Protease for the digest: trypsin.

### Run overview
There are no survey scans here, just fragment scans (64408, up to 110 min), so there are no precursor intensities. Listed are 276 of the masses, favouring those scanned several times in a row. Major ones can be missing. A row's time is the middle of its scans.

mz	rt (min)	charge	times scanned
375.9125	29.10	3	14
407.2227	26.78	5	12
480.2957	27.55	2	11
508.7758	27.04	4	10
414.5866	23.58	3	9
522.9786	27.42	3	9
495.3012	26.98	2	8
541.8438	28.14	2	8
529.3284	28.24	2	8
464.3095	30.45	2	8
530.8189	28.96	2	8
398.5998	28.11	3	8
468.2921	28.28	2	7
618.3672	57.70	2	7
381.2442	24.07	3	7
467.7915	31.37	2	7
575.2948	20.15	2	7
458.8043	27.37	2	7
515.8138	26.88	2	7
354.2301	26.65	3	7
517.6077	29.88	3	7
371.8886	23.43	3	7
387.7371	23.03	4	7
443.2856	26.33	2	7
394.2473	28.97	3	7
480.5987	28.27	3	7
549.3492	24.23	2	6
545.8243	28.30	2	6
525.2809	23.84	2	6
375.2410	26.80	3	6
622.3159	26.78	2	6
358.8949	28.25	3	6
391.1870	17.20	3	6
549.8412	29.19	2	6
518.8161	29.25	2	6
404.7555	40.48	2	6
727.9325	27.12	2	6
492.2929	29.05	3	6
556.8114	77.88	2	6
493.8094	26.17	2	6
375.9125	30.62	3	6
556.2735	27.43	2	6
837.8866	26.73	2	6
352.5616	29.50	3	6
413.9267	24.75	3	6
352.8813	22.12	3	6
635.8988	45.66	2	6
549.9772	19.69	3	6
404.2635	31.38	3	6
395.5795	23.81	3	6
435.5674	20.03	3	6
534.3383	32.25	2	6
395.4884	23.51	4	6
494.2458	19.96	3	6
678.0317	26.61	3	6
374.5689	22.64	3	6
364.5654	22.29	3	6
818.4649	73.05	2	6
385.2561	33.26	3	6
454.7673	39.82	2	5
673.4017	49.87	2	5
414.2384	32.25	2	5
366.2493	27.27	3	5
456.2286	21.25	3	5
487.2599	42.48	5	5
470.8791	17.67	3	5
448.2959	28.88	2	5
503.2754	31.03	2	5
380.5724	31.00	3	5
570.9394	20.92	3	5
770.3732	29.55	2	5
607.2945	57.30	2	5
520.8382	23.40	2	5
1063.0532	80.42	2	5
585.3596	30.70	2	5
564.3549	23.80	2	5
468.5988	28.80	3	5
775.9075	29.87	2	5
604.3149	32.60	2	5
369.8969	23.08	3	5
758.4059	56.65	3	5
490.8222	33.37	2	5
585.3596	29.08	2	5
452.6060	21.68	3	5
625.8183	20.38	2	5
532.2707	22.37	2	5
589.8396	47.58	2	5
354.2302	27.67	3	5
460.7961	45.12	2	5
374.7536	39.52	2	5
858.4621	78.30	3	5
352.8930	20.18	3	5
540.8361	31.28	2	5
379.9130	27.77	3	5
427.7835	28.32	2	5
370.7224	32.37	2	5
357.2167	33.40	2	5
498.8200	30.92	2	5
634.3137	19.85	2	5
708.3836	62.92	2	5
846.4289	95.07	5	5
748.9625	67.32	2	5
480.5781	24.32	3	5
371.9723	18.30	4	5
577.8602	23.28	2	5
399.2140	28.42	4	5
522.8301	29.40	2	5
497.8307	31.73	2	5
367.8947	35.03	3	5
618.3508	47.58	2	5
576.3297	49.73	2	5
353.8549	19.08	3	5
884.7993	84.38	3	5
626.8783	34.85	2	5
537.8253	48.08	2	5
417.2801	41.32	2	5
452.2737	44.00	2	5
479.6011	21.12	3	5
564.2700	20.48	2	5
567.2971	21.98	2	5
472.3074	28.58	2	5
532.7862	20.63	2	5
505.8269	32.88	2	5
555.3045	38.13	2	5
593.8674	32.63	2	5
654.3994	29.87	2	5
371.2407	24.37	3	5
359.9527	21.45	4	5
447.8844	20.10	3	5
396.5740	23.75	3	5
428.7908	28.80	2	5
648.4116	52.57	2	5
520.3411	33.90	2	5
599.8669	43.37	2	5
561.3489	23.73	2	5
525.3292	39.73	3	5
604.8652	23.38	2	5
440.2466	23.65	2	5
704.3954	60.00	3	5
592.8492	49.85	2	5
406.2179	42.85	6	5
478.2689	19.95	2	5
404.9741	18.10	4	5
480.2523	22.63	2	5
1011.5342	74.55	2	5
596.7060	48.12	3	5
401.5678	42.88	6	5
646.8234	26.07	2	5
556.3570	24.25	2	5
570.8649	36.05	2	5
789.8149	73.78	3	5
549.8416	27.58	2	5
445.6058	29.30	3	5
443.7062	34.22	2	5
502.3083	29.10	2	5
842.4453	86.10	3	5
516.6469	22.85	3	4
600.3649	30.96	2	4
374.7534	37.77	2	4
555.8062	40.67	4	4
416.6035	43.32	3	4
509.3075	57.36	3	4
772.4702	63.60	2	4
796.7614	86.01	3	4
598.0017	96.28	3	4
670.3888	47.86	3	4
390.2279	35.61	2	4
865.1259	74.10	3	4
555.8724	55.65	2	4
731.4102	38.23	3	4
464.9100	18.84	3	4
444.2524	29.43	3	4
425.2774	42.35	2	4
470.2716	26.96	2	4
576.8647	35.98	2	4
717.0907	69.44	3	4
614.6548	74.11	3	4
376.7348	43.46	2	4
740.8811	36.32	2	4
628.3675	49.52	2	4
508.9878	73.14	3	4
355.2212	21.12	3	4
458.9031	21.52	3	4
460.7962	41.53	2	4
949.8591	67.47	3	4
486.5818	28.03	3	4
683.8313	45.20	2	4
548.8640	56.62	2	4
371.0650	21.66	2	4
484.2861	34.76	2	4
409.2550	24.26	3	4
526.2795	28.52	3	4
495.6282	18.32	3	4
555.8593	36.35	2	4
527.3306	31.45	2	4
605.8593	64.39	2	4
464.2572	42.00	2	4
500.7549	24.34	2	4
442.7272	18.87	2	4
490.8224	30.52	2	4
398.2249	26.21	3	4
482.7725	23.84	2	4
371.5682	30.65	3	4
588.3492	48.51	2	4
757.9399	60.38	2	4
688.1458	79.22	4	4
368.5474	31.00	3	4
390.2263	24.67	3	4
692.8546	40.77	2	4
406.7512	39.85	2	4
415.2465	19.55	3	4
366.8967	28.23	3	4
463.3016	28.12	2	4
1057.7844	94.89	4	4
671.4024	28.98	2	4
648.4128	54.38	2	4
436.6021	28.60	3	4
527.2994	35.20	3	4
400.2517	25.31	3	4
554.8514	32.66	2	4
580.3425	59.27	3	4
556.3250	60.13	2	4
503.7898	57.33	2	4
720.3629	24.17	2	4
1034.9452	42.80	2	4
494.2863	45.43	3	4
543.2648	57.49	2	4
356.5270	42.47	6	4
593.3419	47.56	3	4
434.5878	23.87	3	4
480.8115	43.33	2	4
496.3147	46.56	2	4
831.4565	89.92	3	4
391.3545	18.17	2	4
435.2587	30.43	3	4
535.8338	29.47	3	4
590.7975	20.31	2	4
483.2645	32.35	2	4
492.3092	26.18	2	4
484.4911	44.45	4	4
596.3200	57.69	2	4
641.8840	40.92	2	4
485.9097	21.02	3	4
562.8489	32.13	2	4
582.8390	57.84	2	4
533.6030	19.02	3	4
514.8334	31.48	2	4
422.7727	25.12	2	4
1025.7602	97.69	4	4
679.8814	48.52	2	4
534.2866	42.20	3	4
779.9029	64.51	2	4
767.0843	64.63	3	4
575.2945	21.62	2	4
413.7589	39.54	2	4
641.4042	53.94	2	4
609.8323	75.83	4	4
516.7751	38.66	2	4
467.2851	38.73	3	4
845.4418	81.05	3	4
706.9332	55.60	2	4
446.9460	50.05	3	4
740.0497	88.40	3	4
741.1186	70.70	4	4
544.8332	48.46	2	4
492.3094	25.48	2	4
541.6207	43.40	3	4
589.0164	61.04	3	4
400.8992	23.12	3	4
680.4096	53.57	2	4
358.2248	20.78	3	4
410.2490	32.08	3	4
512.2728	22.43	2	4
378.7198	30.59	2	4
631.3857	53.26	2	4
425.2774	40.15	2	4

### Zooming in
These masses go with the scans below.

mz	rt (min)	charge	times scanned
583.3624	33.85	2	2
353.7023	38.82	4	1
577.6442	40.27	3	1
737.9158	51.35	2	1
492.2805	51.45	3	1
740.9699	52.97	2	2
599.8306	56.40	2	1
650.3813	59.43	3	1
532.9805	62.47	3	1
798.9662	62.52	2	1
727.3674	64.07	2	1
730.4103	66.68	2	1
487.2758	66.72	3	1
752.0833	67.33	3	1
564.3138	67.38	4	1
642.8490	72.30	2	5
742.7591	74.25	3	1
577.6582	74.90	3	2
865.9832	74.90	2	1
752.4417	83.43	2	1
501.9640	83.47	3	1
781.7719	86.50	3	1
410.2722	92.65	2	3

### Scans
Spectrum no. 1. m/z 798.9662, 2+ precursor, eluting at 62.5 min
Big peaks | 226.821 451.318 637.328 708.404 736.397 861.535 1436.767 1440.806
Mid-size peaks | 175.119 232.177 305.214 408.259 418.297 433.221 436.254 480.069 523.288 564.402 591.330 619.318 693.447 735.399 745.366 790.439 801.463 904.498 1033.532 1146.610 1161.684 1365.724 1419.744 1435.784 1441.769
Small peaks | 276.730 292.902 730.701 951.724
Putative peptide: [TMTpro]-MSNVPAELK[TMTpro] 99%
Ions assigned: 451.318 y1 +K[TMTpro], 564.402 y2 +L, 693.447 y3 +E, 861.535 y5 +PA, 1161.684 y8 +SNV, 436.254 b1 +[TMTpro]-M, 523.288 b2 +S, 637.328 b3 +N, 736.397 b4 +V, 904.498 b6 +PA, 1033.532 b7 +E, 1146.610 b8 +L, 619.318 b3-H2O, 408.259 a1, 708.404 a4, 305.214 whole tag

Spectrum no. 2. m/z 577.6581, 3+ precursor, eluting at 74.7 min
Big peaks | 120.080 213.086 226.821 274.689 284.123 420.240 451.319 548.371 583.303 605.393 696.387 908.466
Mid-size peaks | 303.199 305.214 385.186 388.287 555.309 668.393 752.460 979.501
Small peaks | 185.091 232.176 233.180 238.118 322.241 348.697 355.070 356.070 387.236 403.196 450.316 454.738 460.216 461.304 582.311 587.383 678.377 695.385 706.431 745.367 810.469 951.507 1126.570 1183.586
Putative peptide: [TMTpro]-DYLPDAFGPK[TMTpro] 99%
Ions assigned: 451.319 y1 +K[TMTpro], 548.371 y2 +P, 274.689 y2++, 605.393 y3 +G, 303.199 y3++, 752.460 y4 +F, 420.240 b1 +[TMTpro]-D, 583.303 b2 +Y, 696.387 b3 +L, 908.466 b5 +PD, 979.501 b6 +A, 1126.570 b7 +F, 1183.586 b8 +G, 587.383 y3-H2O, 678.377 b3-H2O, 555.309 a2, 668.393 a3, 951.507 a6, 185.091 PD-CO internal, 213.086 PD internal, 284.123 PDA internal, 120.080 Imm-F, 305.214 whole tag

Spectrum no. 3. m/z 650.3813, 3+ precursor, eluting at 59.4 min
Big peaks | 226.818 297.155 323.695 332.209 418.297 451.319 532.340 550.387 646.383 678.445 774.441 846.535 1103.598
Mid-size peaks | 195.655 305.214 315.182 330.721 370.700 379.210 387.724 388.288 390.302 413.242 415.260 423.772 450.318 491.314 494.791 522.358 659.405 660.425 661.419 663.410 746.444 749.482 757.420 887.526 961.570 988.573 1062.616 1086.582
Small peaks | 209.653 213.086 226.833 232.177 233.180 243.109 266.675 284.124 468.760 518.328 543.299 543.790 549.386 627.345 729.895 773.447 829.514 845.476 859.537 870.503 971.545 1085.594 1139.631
Putative peptide: [TMTpro]-INNQITDPAQVK[TMTpro] 99%
Ions assigned: 451.319 y1 +K[TMTpro], 550.387 y2 +V, 678.445 y3 +Q, 749.482 y4 +A, 846.535 y5 +P, 423.772 y5++, 961.570 y6 +D, 1062.616 y7 +T, 418.297 b1 +[TMTpro]-I, 532.340 b2 +N, 646.383 b3 +N, 774.441 b4 +Q, 887.526 b5 +I, 988.573 b6 +T, 1103.598 b7 +D, 661.419 y3-NH3, 829.514 y5-NH3, 415.260 y5-NH3++, 757.420 b4-NH3, 870.503 b5-NH3, 971.545 b6-NH3, 1085.594 b7-H2O, 1086.582 b7-NH3, 390.302 a1, 746.444 a4, 213.086 DP internal, 243.109 NQ internal, 284.124 DPA internal, 297.155 PAQ internal, 305.214 whole tag

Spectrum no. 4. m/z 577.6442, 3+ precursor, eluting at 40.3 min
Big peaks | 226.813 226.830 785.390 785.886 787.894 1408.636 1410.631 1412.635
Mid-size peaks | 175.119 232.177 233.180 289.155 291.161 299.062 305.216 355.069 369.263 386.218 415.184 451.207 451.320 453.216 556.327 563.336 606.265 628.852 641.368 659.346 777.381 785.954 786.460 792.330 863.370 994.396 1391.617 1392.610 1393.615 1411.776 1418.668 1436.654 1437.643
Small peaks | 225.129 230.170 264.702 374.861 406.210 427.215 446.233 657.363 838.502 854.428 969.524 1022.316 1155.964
Putative peptide: [TMTpro]-K[TMTpro]MAGQ[Deamidated]MGNER 90%
Ions assigned: 175.119 y1 +R, 606.265 y5, 792.330 y7 +GQ[Deamidated], 863.370 y8 +A, 369.263 b1++ +[TMTpro]-K[TMTpro], 563.336 b5++, 628.852 b6++ +M, 657.363 b7++ +G, 305.216 whole tag

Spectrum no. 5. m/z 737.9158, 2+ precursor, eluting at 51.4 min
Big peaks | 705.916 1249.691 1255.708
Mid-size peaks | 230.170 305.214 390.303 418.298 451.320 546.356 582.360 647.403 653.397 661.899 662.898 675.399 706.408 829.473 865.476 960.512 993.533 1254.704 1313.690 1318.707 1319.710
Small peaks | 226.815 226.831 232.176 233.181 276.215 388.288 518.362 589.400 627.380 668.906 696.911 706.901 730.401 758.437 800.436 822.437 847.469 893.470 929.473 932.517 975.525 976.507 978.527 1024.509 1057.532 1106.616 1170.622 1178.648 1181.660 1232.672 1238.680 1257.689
Putative peptide: [TMTpro]-LQEM[Oxidation]AMK[TMTpro] 99%
Ions assigned: 451.320 y1 +K[TMTpro], 582.360 y2 +M, 653.397 y3 +A, 800.436 y4 +M[Oxidation], 929.473 y5 +E, 1057.532 y6 +Q, 418.298 b1 +[TMTpro]-L, 546.356 b2 +Q, 675.399 b3 +E, 822.437 b4 +M[Oxidation], 893.470 b5 +A, 1024.509 b6 +M, 993.533 y6-CH4SO, 758.437 b4-CH4SO, 829.473 b5-CH4SO, 960.512 b6-CH4SO, 390.303 a1, 518.362 a2, 647.403 a3, 865.476 a5, 705.916 precursor-CH4SO++, 305.214 whole tag

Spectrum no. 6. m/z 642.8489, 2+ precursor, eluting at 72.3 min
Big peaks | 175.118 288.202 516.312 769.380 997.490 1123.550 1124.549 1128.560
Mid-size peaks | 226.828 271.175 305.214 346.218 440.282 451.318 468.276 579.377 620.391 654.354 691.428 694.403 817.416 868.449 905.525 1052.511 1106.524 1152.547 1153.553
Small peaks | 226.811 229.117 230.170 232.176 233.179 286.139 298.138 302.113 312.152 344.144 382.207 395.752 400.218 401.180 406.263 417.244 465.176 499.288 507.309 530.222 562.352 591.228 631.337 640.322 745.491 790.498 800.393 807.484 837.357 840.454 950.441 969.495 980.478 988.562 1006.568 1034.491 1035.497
Putative peptide: [TMTpro]-YWDVELR 99%
Ions assigned: 175.118 y1 +R, 288.202 y2 +L, 417.244 y3 +E, 516.312 y4 +V, 631.337 y5 +D, 817.416 y6 +W, 468.276 b1 +[TMTpro]-Y, 654.354 b2 +W, 769.380 b3 +D, 868.449 b4 +V, 997.490 b5 +E, 271.175 y2-NH3, 400.218 y3-NH3, 499.288 y4-NH3, 800.393 y6-NH3, 440.282 a1, 840.454 a4, 969.495 a5, 229.117 VE internal, 302.113 WD internal, 344.144 DVE internal, 401.180 WDV internal, 530.222 WDVE internal, 305.214 whole tag

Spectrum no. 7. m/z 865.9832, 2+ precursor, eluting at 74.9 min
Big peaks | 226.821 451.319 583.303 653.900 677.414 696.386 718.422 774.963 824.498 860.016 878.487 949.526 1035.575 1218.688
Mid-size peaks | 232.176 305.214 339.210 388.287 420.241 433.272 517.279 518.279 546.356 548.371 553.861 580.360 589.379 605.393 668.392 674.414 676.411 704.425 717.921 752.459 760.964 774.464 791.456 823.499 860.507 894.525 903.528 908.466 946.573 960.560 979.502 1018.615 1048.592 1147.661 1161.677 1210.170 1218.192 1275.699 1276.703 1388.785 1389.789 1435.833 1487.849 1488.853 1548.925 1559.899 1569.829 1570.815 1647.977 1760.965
The same neutral mass as scan 2, in a different charge state and at about the same time. Recurring here: scan 2's b2, b3, b5, b6, y1, y2, y3 and y4.
Putative peptide: [TMTpro]-DYLPDAFGPK[TMTpro] 99%
Ions assigned: 451.319 y1 +K[TMTpro], 548.371 y2 +P, 605.393 y3 +G, 752.459 y4 +F, 823.499 y5 +A, 1035.575 y7 +PD, 420.241 b1 +[TMTpro]-D, 583.303 b2 +Y, 696.386 b3 +L, 908.466 b5 +PD, 979.502 b6 +A, 668.392 a3, 305.214 whole tag

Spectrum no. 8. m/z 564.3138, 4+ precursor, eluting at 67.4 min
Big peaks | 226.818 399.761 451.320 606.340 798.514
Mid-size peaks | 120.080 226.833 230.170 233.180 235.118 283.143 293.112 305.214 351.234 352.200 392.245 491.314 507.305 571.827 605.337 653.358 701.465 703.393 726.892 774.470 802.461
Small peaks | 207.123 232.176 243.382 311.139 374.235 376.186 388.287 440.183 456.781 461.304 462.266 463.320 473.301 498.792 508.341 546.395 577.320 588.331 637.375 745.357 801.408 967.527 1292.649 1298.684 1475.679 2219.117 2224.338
Putative peptide: [TMTpro]-SVDPVFYETNPHLK[TMTpro] 99%
Ions assigned: 451.320 y1 +K[TMTpro], 701.465 y3 +HL, 351.234 y3++, 798.514 y4 +P, 399.761 y4++, 456.781 y5++ +N, 507.305 y6++ +T, 571.827 y7++ +E, 653.358 y8++ +Y, 726.892 y9++ +F, 392.245 b1 +[TMTpro]-S, 491.314 b2 +V, 606.340 b3 +D, 703.393 b4 +P, 802.461 b5 +V, 546.395 y2-H2O, 498.792 y6-NH3++, 473.301 b2-H2O, 588.331 b3-H2O, 463.320 a2, 774.470 a5, 207.123 PH-CO internal, 235.118 PH internal, 283.143 FY-CO internal, 293.112 YE internal, 311.139 FY internal, 440.183 FYE internal, 120.080 Imm-F, 305.214 whole tag

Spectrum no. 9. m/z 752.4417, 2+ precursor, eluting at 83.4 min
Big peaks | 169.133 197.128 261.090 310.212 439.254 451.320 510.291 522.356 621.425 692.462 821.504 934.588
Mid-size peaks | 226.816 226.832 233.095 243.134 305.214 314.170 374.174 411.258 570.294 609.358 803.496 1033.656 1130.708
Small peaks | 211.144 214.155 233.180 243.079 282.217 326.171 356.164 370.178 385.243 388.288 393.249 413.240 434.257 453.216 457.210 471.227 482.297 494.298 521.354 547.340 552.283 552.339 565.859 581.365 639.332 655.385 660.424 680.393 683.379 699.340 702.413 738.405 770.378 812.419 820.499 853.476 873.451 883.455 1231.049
Putative peptide: EMLPVLEAVAK[TMTpro] 99%
Ions assigned: 451.320 y1 +K[TMTpro], 522.356 y2 +A, 621.425 y3 +V, 692.462 y4 +A, 821.504 y5 +E, 411.258 y5++, 934.588 y6 +L, 1033.656 y7 +V, 1130.708 y8 +P, 565.859 y8++, 261.090 b2 +EM, 374.174 b3 +L, 471.227 b4 +P, 570.294 b5 +V, 683.379 b6 +L, 812.419 b7 +E, 883.455 b8 +A, 803.496 y5-H2O, 243.079 b2-H2O, 356.164 b3-H2O, 453.216 b4-H2O, 552.283 b5-H2O, 233.095 a2, 655.385 a6, 169.133 PV-CO internal, 197.128 PV internal, 211.144 LP internal, 243.134 LE internal, 310.212 LPV internal, 314.170 LEA internal, 413.240 VLEA internal, 439.254 PVLE internal, 510.291 PVLEA internal, 609.358 PVLEAV internal, 305.214 whole tag

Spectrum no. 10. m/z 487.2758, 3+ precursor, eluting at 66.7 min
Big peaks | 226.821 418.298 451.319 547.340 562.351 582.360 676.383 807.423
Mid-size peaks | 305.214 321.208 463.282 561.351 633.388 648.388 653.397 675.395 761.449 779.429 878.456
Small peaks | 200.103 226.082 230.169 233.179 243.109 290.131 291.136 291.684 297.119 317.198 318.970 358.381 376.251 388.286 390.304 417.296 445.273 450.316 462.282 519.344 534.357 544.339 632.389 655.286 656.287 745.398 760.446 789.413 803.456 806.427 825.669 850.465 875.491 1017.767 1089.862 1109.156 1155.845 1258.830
Relative to scan 5, the neutral mass is about 15.01 Da lighter. The peaks in common include scan 5's b1, y1, y2 and y3. Moved by the same mass: scan 5's b4 to 807.423, b5 to 878.456.
Putative peptide: [TMTpro]-LQ[Deamidated]EMAMK[TMTpro] 99%
Ions assigned: 451.319 y1 +K[TMTpro], 582.360 y2 +M, 291.684 y2++, 653.397 y3 +A, 418.298 b1 +[TMTpro]-L, 547.340 b2 +Q[Deamidated], 676.383 b3 +E, 807.423 b4 +M, 878.456 b5 +A, 789.413 b4-H2O, 390.304 a1, 519.344 a2, 648.388 a3, 779.429 a4, 850.465 a5, 305.214 whole tag

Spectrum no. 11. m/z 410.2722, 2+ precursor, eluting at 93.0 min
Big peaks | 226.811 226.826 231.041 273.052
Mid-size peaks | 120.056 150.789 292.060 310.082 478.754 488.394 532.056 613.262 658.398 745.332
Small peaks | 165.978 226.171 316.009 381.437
Putative peptide: none found

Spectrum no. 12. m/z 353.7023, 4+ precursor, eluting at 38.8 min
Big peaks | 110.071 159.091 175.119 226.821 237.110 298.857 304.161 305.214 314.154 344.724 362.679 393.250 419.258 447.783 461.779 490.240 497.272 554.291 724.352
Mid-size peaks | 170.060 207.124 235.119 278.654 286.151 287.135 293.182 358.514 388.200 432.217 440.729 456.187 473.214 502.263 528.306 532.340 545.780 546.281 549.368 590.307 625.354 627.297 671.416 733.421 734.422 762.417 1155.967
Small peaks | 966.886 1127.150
Putative peptide: [TMTpro]-NLRPHWER 99%
Ions assigned: 175.119 y1 +R, 304.161 y2 +E, 490.240 y3 +W, 627.297 y4 +H, 314.154 y4++, 724.352 y5 +P, 362.679 y5++, 440.729 y6++ +R, 497.272 y7++ +L, 419.258 b1 +[TMTpro]-N, 532.340 b2 +L, 344.724 b3++ +R, 393.250 b4++ +P, 461.779 b5++ +H, 286.151 y2-H2O, 287.135 y2-NH3, 473.214 y3-NH3, 237.110 y3-NH3++, 432.217 y6-NH3++, 671.416 b3-NH3, 207.124 PH-CO internal, 235.119 PH internal, 110.071 Imm-H, 159.091 Imm-W, 305.214 whole tag

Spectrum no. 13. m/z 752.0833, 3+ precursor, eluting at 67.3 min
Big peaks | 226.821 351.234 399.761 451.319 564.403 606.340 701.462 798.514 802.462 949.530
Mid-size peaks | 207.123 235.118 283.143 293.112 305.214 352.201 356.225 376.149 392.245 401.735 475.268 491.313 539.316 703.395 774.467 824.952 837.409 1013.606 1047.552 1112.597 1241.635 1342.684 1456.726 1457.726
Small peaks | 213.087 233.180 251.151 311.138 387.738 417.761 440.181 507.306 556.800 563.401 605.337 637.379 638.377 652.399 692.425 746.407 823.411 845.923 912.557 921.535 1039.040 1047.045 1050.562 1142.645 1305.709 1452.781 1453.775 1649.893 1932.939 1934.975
The same neutral mass as scan 8, in a different charge state and at about the same time. The peaks in common include scan 8's b4, b5, y1, y3, y3++, y4, y4++ and y6++.
Putative peptide: [TMTpro]-SVDPVFYETNPHLK[TMTpro] 99%
Ions assigned: 451.319 y1 +K[TMTpro], 564.403 y2 +L, 701.462 y3 +H, 351.234 y3++, 798.514 y4 +P, 399.761 y4++, 912.557 y5 +N, 1013.606 y6 +T, 507.306 y6++, 1142.645 y7 +E, 1305.709 y8 +Y, 1452.781 y9 +F, 824.952 y11++ +PV, 392.245 b1 +[TMTpro]-S, 491.313 b2 +V, 606.340 b3 +D, 703.395 b4 +P, 802.462 b5 +V, 949.530 b6 +F, 1112.597 b7 +Y, 1241.635 b8 +E, 1342.684 b9 +T, 1456.726 b10 +N, 845.923 b12++ +PH, 837.409 b12-NH3++, 774.467 a5, 921.535 a6, 746.407 precursor-NH3+++, 207.123 PH-CO internal, 213.087 DP internal, 235.118 PH internal, 251.151 HL internal, 283.143 FY-CO internal, 293.112 YE internal, 311.138 FY internal, 440.181 FYE internal, 305.214 whole tag, 1453.775 y9 13C, 1457.726 b10 13C

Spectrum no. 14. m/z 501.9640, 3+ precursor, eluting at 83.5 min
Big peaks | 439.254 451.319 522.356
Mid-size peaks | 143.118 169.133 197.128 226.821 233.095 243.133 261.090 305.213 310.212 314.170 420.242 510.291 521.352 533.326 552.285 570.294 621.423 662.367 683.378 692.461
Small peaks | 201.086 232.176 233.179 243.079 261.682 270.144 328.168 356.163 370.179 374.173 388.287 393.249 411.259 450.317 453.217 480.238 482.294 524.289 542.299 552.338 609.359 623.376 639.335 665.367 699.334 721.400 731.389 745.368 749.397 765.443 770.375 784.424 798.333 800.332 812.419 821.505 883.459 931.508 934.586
The same neutral mass as scan 9, in a different charge state and at about the same time. Recurring here: scan 9's b8, y1, y2, y3, y4, y5, y5++ and y6.
Putative peptide: EMLPVLEAVAK[TMTpro] 99%
Ions assigned: 451.319 y1 +K[TMTpro], 522.356 y2 +A, 261.682 y2++, 621.423 y3 +V, 692.461 y4 +A, 821.505 y5 +E, 411.259 y5++, 934.586 y6 +L, 261.090 b2 +EM, 374.173 b3 +L, 570.294 b5 +PV, 683.378 b6 +L, 812.419 b7 +E, 883.459 b8 +A, 243.079 b2-H2O, 356.163 b3-H2O, 453.217 b4-H2O, 552.285 b5-H2O, 665.367 b6-H2O, 233.095 a2, 542.299 a5, 784.424 a7, 169.133 PV-CO internal, 197.128 PV internal, 201.086 EA internal, 243.133 LE internal, 310.212 LPV internal, 314.170 LEA internal, 439.254 PVLE internal, 510.291 PVLEA internal, 609.359 PVLEAV internal, 305.213 whole tag

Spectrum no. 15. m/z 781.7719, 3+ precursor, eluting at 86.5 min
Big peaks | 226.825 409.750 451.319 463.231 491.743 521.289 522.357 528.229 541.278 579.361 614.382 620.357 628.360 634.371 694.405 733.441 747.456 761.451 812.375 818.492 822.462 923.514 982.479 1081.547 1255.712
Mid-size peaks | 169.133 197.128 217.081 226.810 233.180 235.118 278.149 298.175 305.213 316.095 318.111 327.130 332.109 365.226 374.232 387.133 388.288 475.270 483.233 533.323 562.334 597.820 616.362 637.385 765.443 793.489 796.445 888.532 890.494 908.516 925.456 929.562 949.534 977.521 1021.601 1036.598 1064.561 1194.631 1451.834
Putative peptide: [TMTpro]-YDDNIGVIILTGAGDK[TMTpro]A 99%
Ions assigned: 522.357 y2 +K[TMTpro]A, 637.385 y3 +D, 694.405 y4 +G, 765.443 y5 +A, 822.462 y6 +G, 923.514 y7 +T, 1036.598 y8 +L, 812.375 b4, 925.456 b5 +I, 982.479 b6 +G, 1081.547 b7 +V, 1194.631 b8 +I, 620.357 y3-NH3, 305.213 whole tag

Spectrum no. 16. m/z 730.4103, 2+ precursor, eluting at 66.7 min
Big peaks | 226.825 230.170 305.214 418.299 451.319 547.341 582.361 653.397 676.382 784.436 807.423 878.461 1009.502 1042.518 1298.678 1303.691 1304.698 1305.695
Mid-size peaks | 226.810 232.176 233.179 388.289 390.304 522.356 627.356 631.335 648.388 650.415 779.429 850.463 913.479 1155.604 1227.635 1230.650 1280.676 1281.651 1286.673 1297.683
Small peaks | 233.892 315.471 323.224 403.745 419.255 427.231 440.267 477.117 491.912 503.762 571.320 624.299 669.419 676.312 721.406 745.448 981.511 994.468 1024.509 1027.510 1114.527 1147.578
The same neutral mass as scan 10, at another charge and at about the same time. Shared peaks include that scan's b1, b2, b3, b4, b5, y1, y2 and y3.
Putative peptide: [TMTpro]-LQ[Deamidated]EMAMK[TMTpro] 99%
Ions assigned: 451.319 y1 +K[TMTpro], 582.361 y2 +M, 653.397 y3 +A, 784.436 y4 +M, 913.479 y5 +E, 1042.518 y6 +Q[Deamidated], 418.299 b1 +[TMTpro]-L, 547.341 b2 +Q[Deamidated], 676.382 b3 +E, 807.423 b4 +M, 878.461 b5 +A, 1009.502 b6 +M, 1024.509 y6-H2O, 390.304 a1, 648.388 a3, 779.429 a4, 850.463 a5, 981.511 a6, 721.406 precursor-H2O++, 305.214 whole tag

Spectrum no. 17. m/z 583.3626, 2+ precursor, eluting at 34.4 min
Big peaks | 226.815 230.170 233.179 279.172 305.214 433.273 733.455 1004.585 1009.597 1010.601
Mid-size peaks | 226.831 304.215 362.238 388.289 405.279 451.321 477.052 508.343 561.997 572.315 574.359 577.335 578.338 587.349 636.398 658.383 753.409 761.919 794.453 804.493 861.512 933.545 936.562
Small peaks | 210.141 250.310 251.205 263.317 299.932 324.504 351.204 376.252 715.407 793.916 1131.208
Putative peptide: [TMTpro]-AGAGPGK[TMTpro] 80%; else something else 20%
Ions assigned: 451.321 y1 +K[TMTpro], 508.343 y2 +G, 733.455 y5 +AGP, 376.252 b1 +[TMTpro]-A, 433.273 b2 +G, 658.383 b5 +AGP, 715.407 b6 +G, 405.279 a2, 574.359 precursor-H2O++, 305.214 whole tag

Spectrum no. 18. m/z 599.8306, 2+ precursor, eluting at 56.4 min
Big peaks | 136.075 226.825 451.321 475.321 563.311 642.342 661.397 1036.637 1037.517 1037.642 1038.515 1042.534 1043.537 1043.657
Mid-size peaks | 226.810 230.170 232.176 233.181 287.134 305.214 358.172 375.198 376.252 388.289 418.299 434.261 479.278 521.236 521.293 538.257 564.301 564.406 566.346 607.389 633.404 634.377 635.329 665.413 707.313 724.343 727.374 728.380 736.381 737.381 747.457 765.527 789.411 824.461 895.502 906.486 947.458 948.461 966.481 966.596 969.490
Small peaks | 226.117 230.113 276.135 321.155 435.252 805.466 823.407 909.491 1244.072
Putative peptide: [TMTpro]-AVWYAER 99%
Ions assigned: 375.198 y3 +AER, 538.257 y4 +Y, 724.343 y5 +W, 823.407 y6 +V, 376.252 b1 +[TMTpro]-A, 475.321 b2 +V, 661.397 b3 +W, 824.461 b4 +Y, 895.502 b5 +A, 287.134 y2-NH3, 358.172 y3-NH3, 521.236 y4-NH3, 707.313 y5-NH3, 633.404 a3, 136.075 Imm-Y, 305.214 whole tag

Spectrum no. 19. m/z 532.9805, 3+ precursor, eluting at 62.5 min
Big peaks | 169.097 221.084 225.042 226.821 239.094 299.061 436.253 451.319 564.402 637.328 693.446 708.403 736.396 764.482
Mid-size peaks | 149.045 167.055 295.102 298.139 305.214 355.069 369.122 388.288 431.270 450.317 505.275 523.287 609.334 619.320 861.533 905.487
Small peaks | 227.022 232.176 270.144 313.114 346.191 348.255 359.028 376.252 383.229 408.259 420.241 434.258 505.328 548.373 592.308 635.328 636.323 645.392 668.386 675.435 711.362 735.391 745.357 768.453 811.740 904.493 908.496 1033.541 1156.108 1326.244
Same neutral mass as scan 1, at another charge and at about the same time. Recurring here: that scan's b2, b3, b4, b6, y1, y2, y3 and y5.
Putative peptide: [TMTpro]-MSNVPAELK[TMTpro] 99%
Ions assigned: 451.319 y1 +K[TMTpro], 564.402 y2 +L, 693.446 y3 +E, 764.482 y4 +A, 861.533 y5 +P, 431.270 y5++, 436.253 b1 +[TMTpro]-M, 523.287 b2 +S, 637.328 b3 +N, 736.396 b4 +V, 904.493 b6 +PA, 675.435 y3-H2O, 505.275 b2-H2O, 619.320 b3-H2O, 408.259 a1, 609.334 a3, 708.403 a4, 169.097 PA internal, 298.139 PAE internal, 305.214 whole tag

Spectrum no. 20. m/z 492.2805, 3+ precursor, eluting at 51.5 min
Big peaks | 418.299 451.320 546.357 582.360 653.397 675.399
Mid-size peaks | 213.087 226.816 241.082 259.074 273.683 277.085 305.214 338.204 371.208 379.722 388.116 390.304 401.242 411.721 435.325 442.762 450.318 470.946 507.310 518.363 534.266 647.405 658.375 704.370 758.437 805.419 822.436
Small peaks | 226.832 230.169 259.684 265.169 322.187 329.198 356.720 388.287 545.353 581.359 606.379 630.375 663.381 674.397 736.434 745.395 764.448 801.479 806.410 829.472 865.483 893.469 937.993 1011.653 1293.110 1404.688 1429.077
The same neutral mass as scan 5, in a different charge state and at about the same time. Recurring here: that scan's b1, b2, b3, b4, b5, y1, y2 and y3.
Putative peptide: [TMTpro]-LQEM[Oxidation]AMK[TMTpro] 99%
Ions assigned: 451.320 y1 +K[TMTpro], 582.360 y2 +M, 653.397 y3 +A, 418.299 b1 +[TMTpro]-L, 546.357 b2 +Q, 675.399 b3 +E, 822.436 b4 +M[Oxidation], 893.469 b5 +A, 736.434 y4-CH4SO, 658.375 b3-NH3, 758.437 b4-CH4SO, 829.472 b5-CH4SO, 390.304 a1, 518.363 a2, 647.405 a3, 865.483 a5, 470.946 precursor-CH4SO+++, 259.074 EM[Oxidation]-H2O internal, 277.085 EM[Oxidation] internal, 305.214 whole tag

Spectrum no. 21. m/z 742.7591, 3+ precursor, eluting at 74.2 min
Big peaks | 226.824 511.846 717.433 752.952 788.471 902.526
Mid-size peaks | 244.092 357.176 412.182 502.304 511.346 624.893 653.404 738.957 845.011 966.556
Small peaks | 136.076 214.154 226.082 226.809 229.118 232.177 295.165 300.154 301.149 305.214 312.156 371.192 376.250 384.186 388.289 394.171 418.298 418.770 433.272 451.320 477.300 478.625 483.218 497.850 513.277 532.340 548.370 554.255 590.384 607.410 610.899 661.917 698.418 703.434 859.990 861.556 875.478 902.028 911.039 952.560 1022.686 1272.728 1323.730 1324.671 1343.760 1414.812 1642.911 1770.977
Putative peptide: [TMTpro]-ATLK[TMTpro]PEGQAALDQLY 99%
Ions assigned: 295.165 y2 +LY, 376.250 b1 +[TMTpro]-A, 477.300 b2 +T, 590.384 b3 +L, 1022.686 b4 +K[TMTpro], 511.846 b4++, 624.893 b6++ +PE, 653.404 b7++ +G, 717.433 b8++ +Q, 752.952 b9++ +A, 788.471 b10++ +A, 845.011 b11++ +L, 902.526 b12++ +D, 966.556 b13++ +Q, 229.118 LD internal, 244.092 DQ internal, 300.154 ALD internal, 357.176 LDQ internal, 371.192 AALD internal, 412.182 PEGQ internal, 483.218 PEGQA internal, 554.255 PEGQAA internal, 136.076 Imm-Y, 305.214 whole tag

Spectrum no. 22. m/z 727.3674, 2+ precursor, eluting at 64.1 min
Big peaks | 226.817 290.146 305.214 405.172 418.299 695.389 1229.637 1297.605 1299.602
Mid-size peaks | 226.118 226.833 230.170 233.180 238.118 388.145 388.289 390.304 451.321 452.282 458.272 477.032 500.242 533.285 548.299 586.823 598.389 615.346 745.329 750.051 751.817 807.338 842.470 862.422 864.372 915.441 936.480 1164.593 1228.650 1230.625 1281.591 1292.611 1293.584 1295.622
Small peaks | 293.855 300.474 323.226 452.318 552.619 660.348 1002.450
Putative peptide: [TMTpro]-FYYGTIN[Deamidated]DR 99%
Ions assigned: 290.146 y2 +DR, 405.172 y3 +N[Deamidated], 1002.450 y8, 452.282 b1 +[TMTpro]-F, 615.346 b2 +Y, 936.480 b5 +YGT, 1164.593 b7 +IN[Deamidated], 388.145 y3-NH3, 500.242 y4-H2O, 305.214 whole tag

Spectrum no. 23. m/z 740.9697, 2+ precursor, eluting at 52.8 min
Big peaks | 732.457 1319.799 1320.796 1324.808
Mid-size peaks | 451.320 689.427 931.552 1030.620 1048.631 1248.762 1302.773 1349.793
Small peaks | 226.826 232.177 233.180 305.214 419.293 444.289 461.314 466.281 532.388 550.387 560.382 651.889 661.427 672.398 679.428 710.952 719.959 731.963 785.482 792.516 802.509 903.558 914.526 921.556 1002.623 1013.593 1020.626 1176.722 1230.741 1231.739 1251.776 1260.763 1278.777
Putative peptide: [TMTpro]-RVEIEVK[TMTpro] 99%
Ions assigned: 451.320 y1 +K[TMTpro], 550.387 y2 +V, 679.428 y3 +E, 792.516 y4 +I, 921.556 y5 +E, 1020.626 y6 +V, 461.314 b1 +[TMTpro]-R, 560.382 b2 +V, 689.427 b3 +E, 802.509 b4 +I, 931.552 b5 +E, 466.281 b5++, 1030.620 b6 +V, 1002.623 y6-H2O, 672.398 b3-NH3, 785.482 b4-NH3, 914.526 b5-NH3, 1013.593 b6-NH3, 532.388 a2, 661.427 a3, 903.558 a5, 731.963 precursor-H2O++, 732.457 precursor-NH3++, 305.214 whole tag

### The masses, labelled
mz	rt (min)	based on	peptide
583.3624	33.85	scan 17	[TMTpro]-AGAGPGK[TMTpro] (uncertain)
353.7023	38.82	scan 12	[TMTpro]-NLRPHWER
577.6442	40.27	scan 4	[TMTpro]-K[TMTpro]MAGQ[Deamidated]MGNER
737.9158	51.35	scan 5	[TMTpro]-LQEM[Oxidation]AMK[TMTpro]
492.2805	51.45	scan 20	[TMTpro]-LQEM[Oxidation]AMK[TMTpro]
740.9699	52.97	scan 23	[TMTpro]-RVEIEVK[TMTpro]
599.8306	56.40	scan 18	[TMTpro]-AVWYAER
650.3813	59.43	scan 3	[TMTpro]-INNQITDPAQVK[TMTpro]
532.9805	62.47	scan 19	[TMTpro]-MSNVPAELK[TMTpro]
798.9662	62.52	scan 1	[TMTpro]-MSNVPAELK[TMTpro]
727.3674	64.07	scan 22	[TMTpro]-FYYGTIN[Deamidated]DR
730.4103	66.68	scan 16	[TMTpro]-LQ[Deamidated]EMAMK[TMTpro]
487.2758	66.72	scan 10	[TMTpro]-LQ[Deamidated]EMAMK[TMTpro]
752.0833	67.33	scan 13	[TMTpro]-SVDPVFYETNPHLK[TMTpro]
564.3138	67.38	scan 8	[TMTpro]-SVDPVFYETNPHLK[TMTpro]
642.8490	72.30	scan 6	[TMTpro]-YWDVELR
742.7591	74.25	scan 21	[TMTpro]-ATLK[TMTpro]PEGQAALDQLY
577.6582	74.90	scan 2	[TMTpro]-DYLPDAFGPK[TMTpro]
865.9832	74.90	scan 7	[TMTpro]-DYLPDAFGPK[TMTpro]
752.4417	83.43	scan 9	EMLPVLEAVAK[TMTpro]
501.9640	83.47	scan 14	EMLPVLEAVAK[TMTpro]
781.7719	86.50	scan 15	[TMTpro]-YDDNIGVIILTGAGDK[TMTpro]A
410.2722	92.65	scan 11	unknown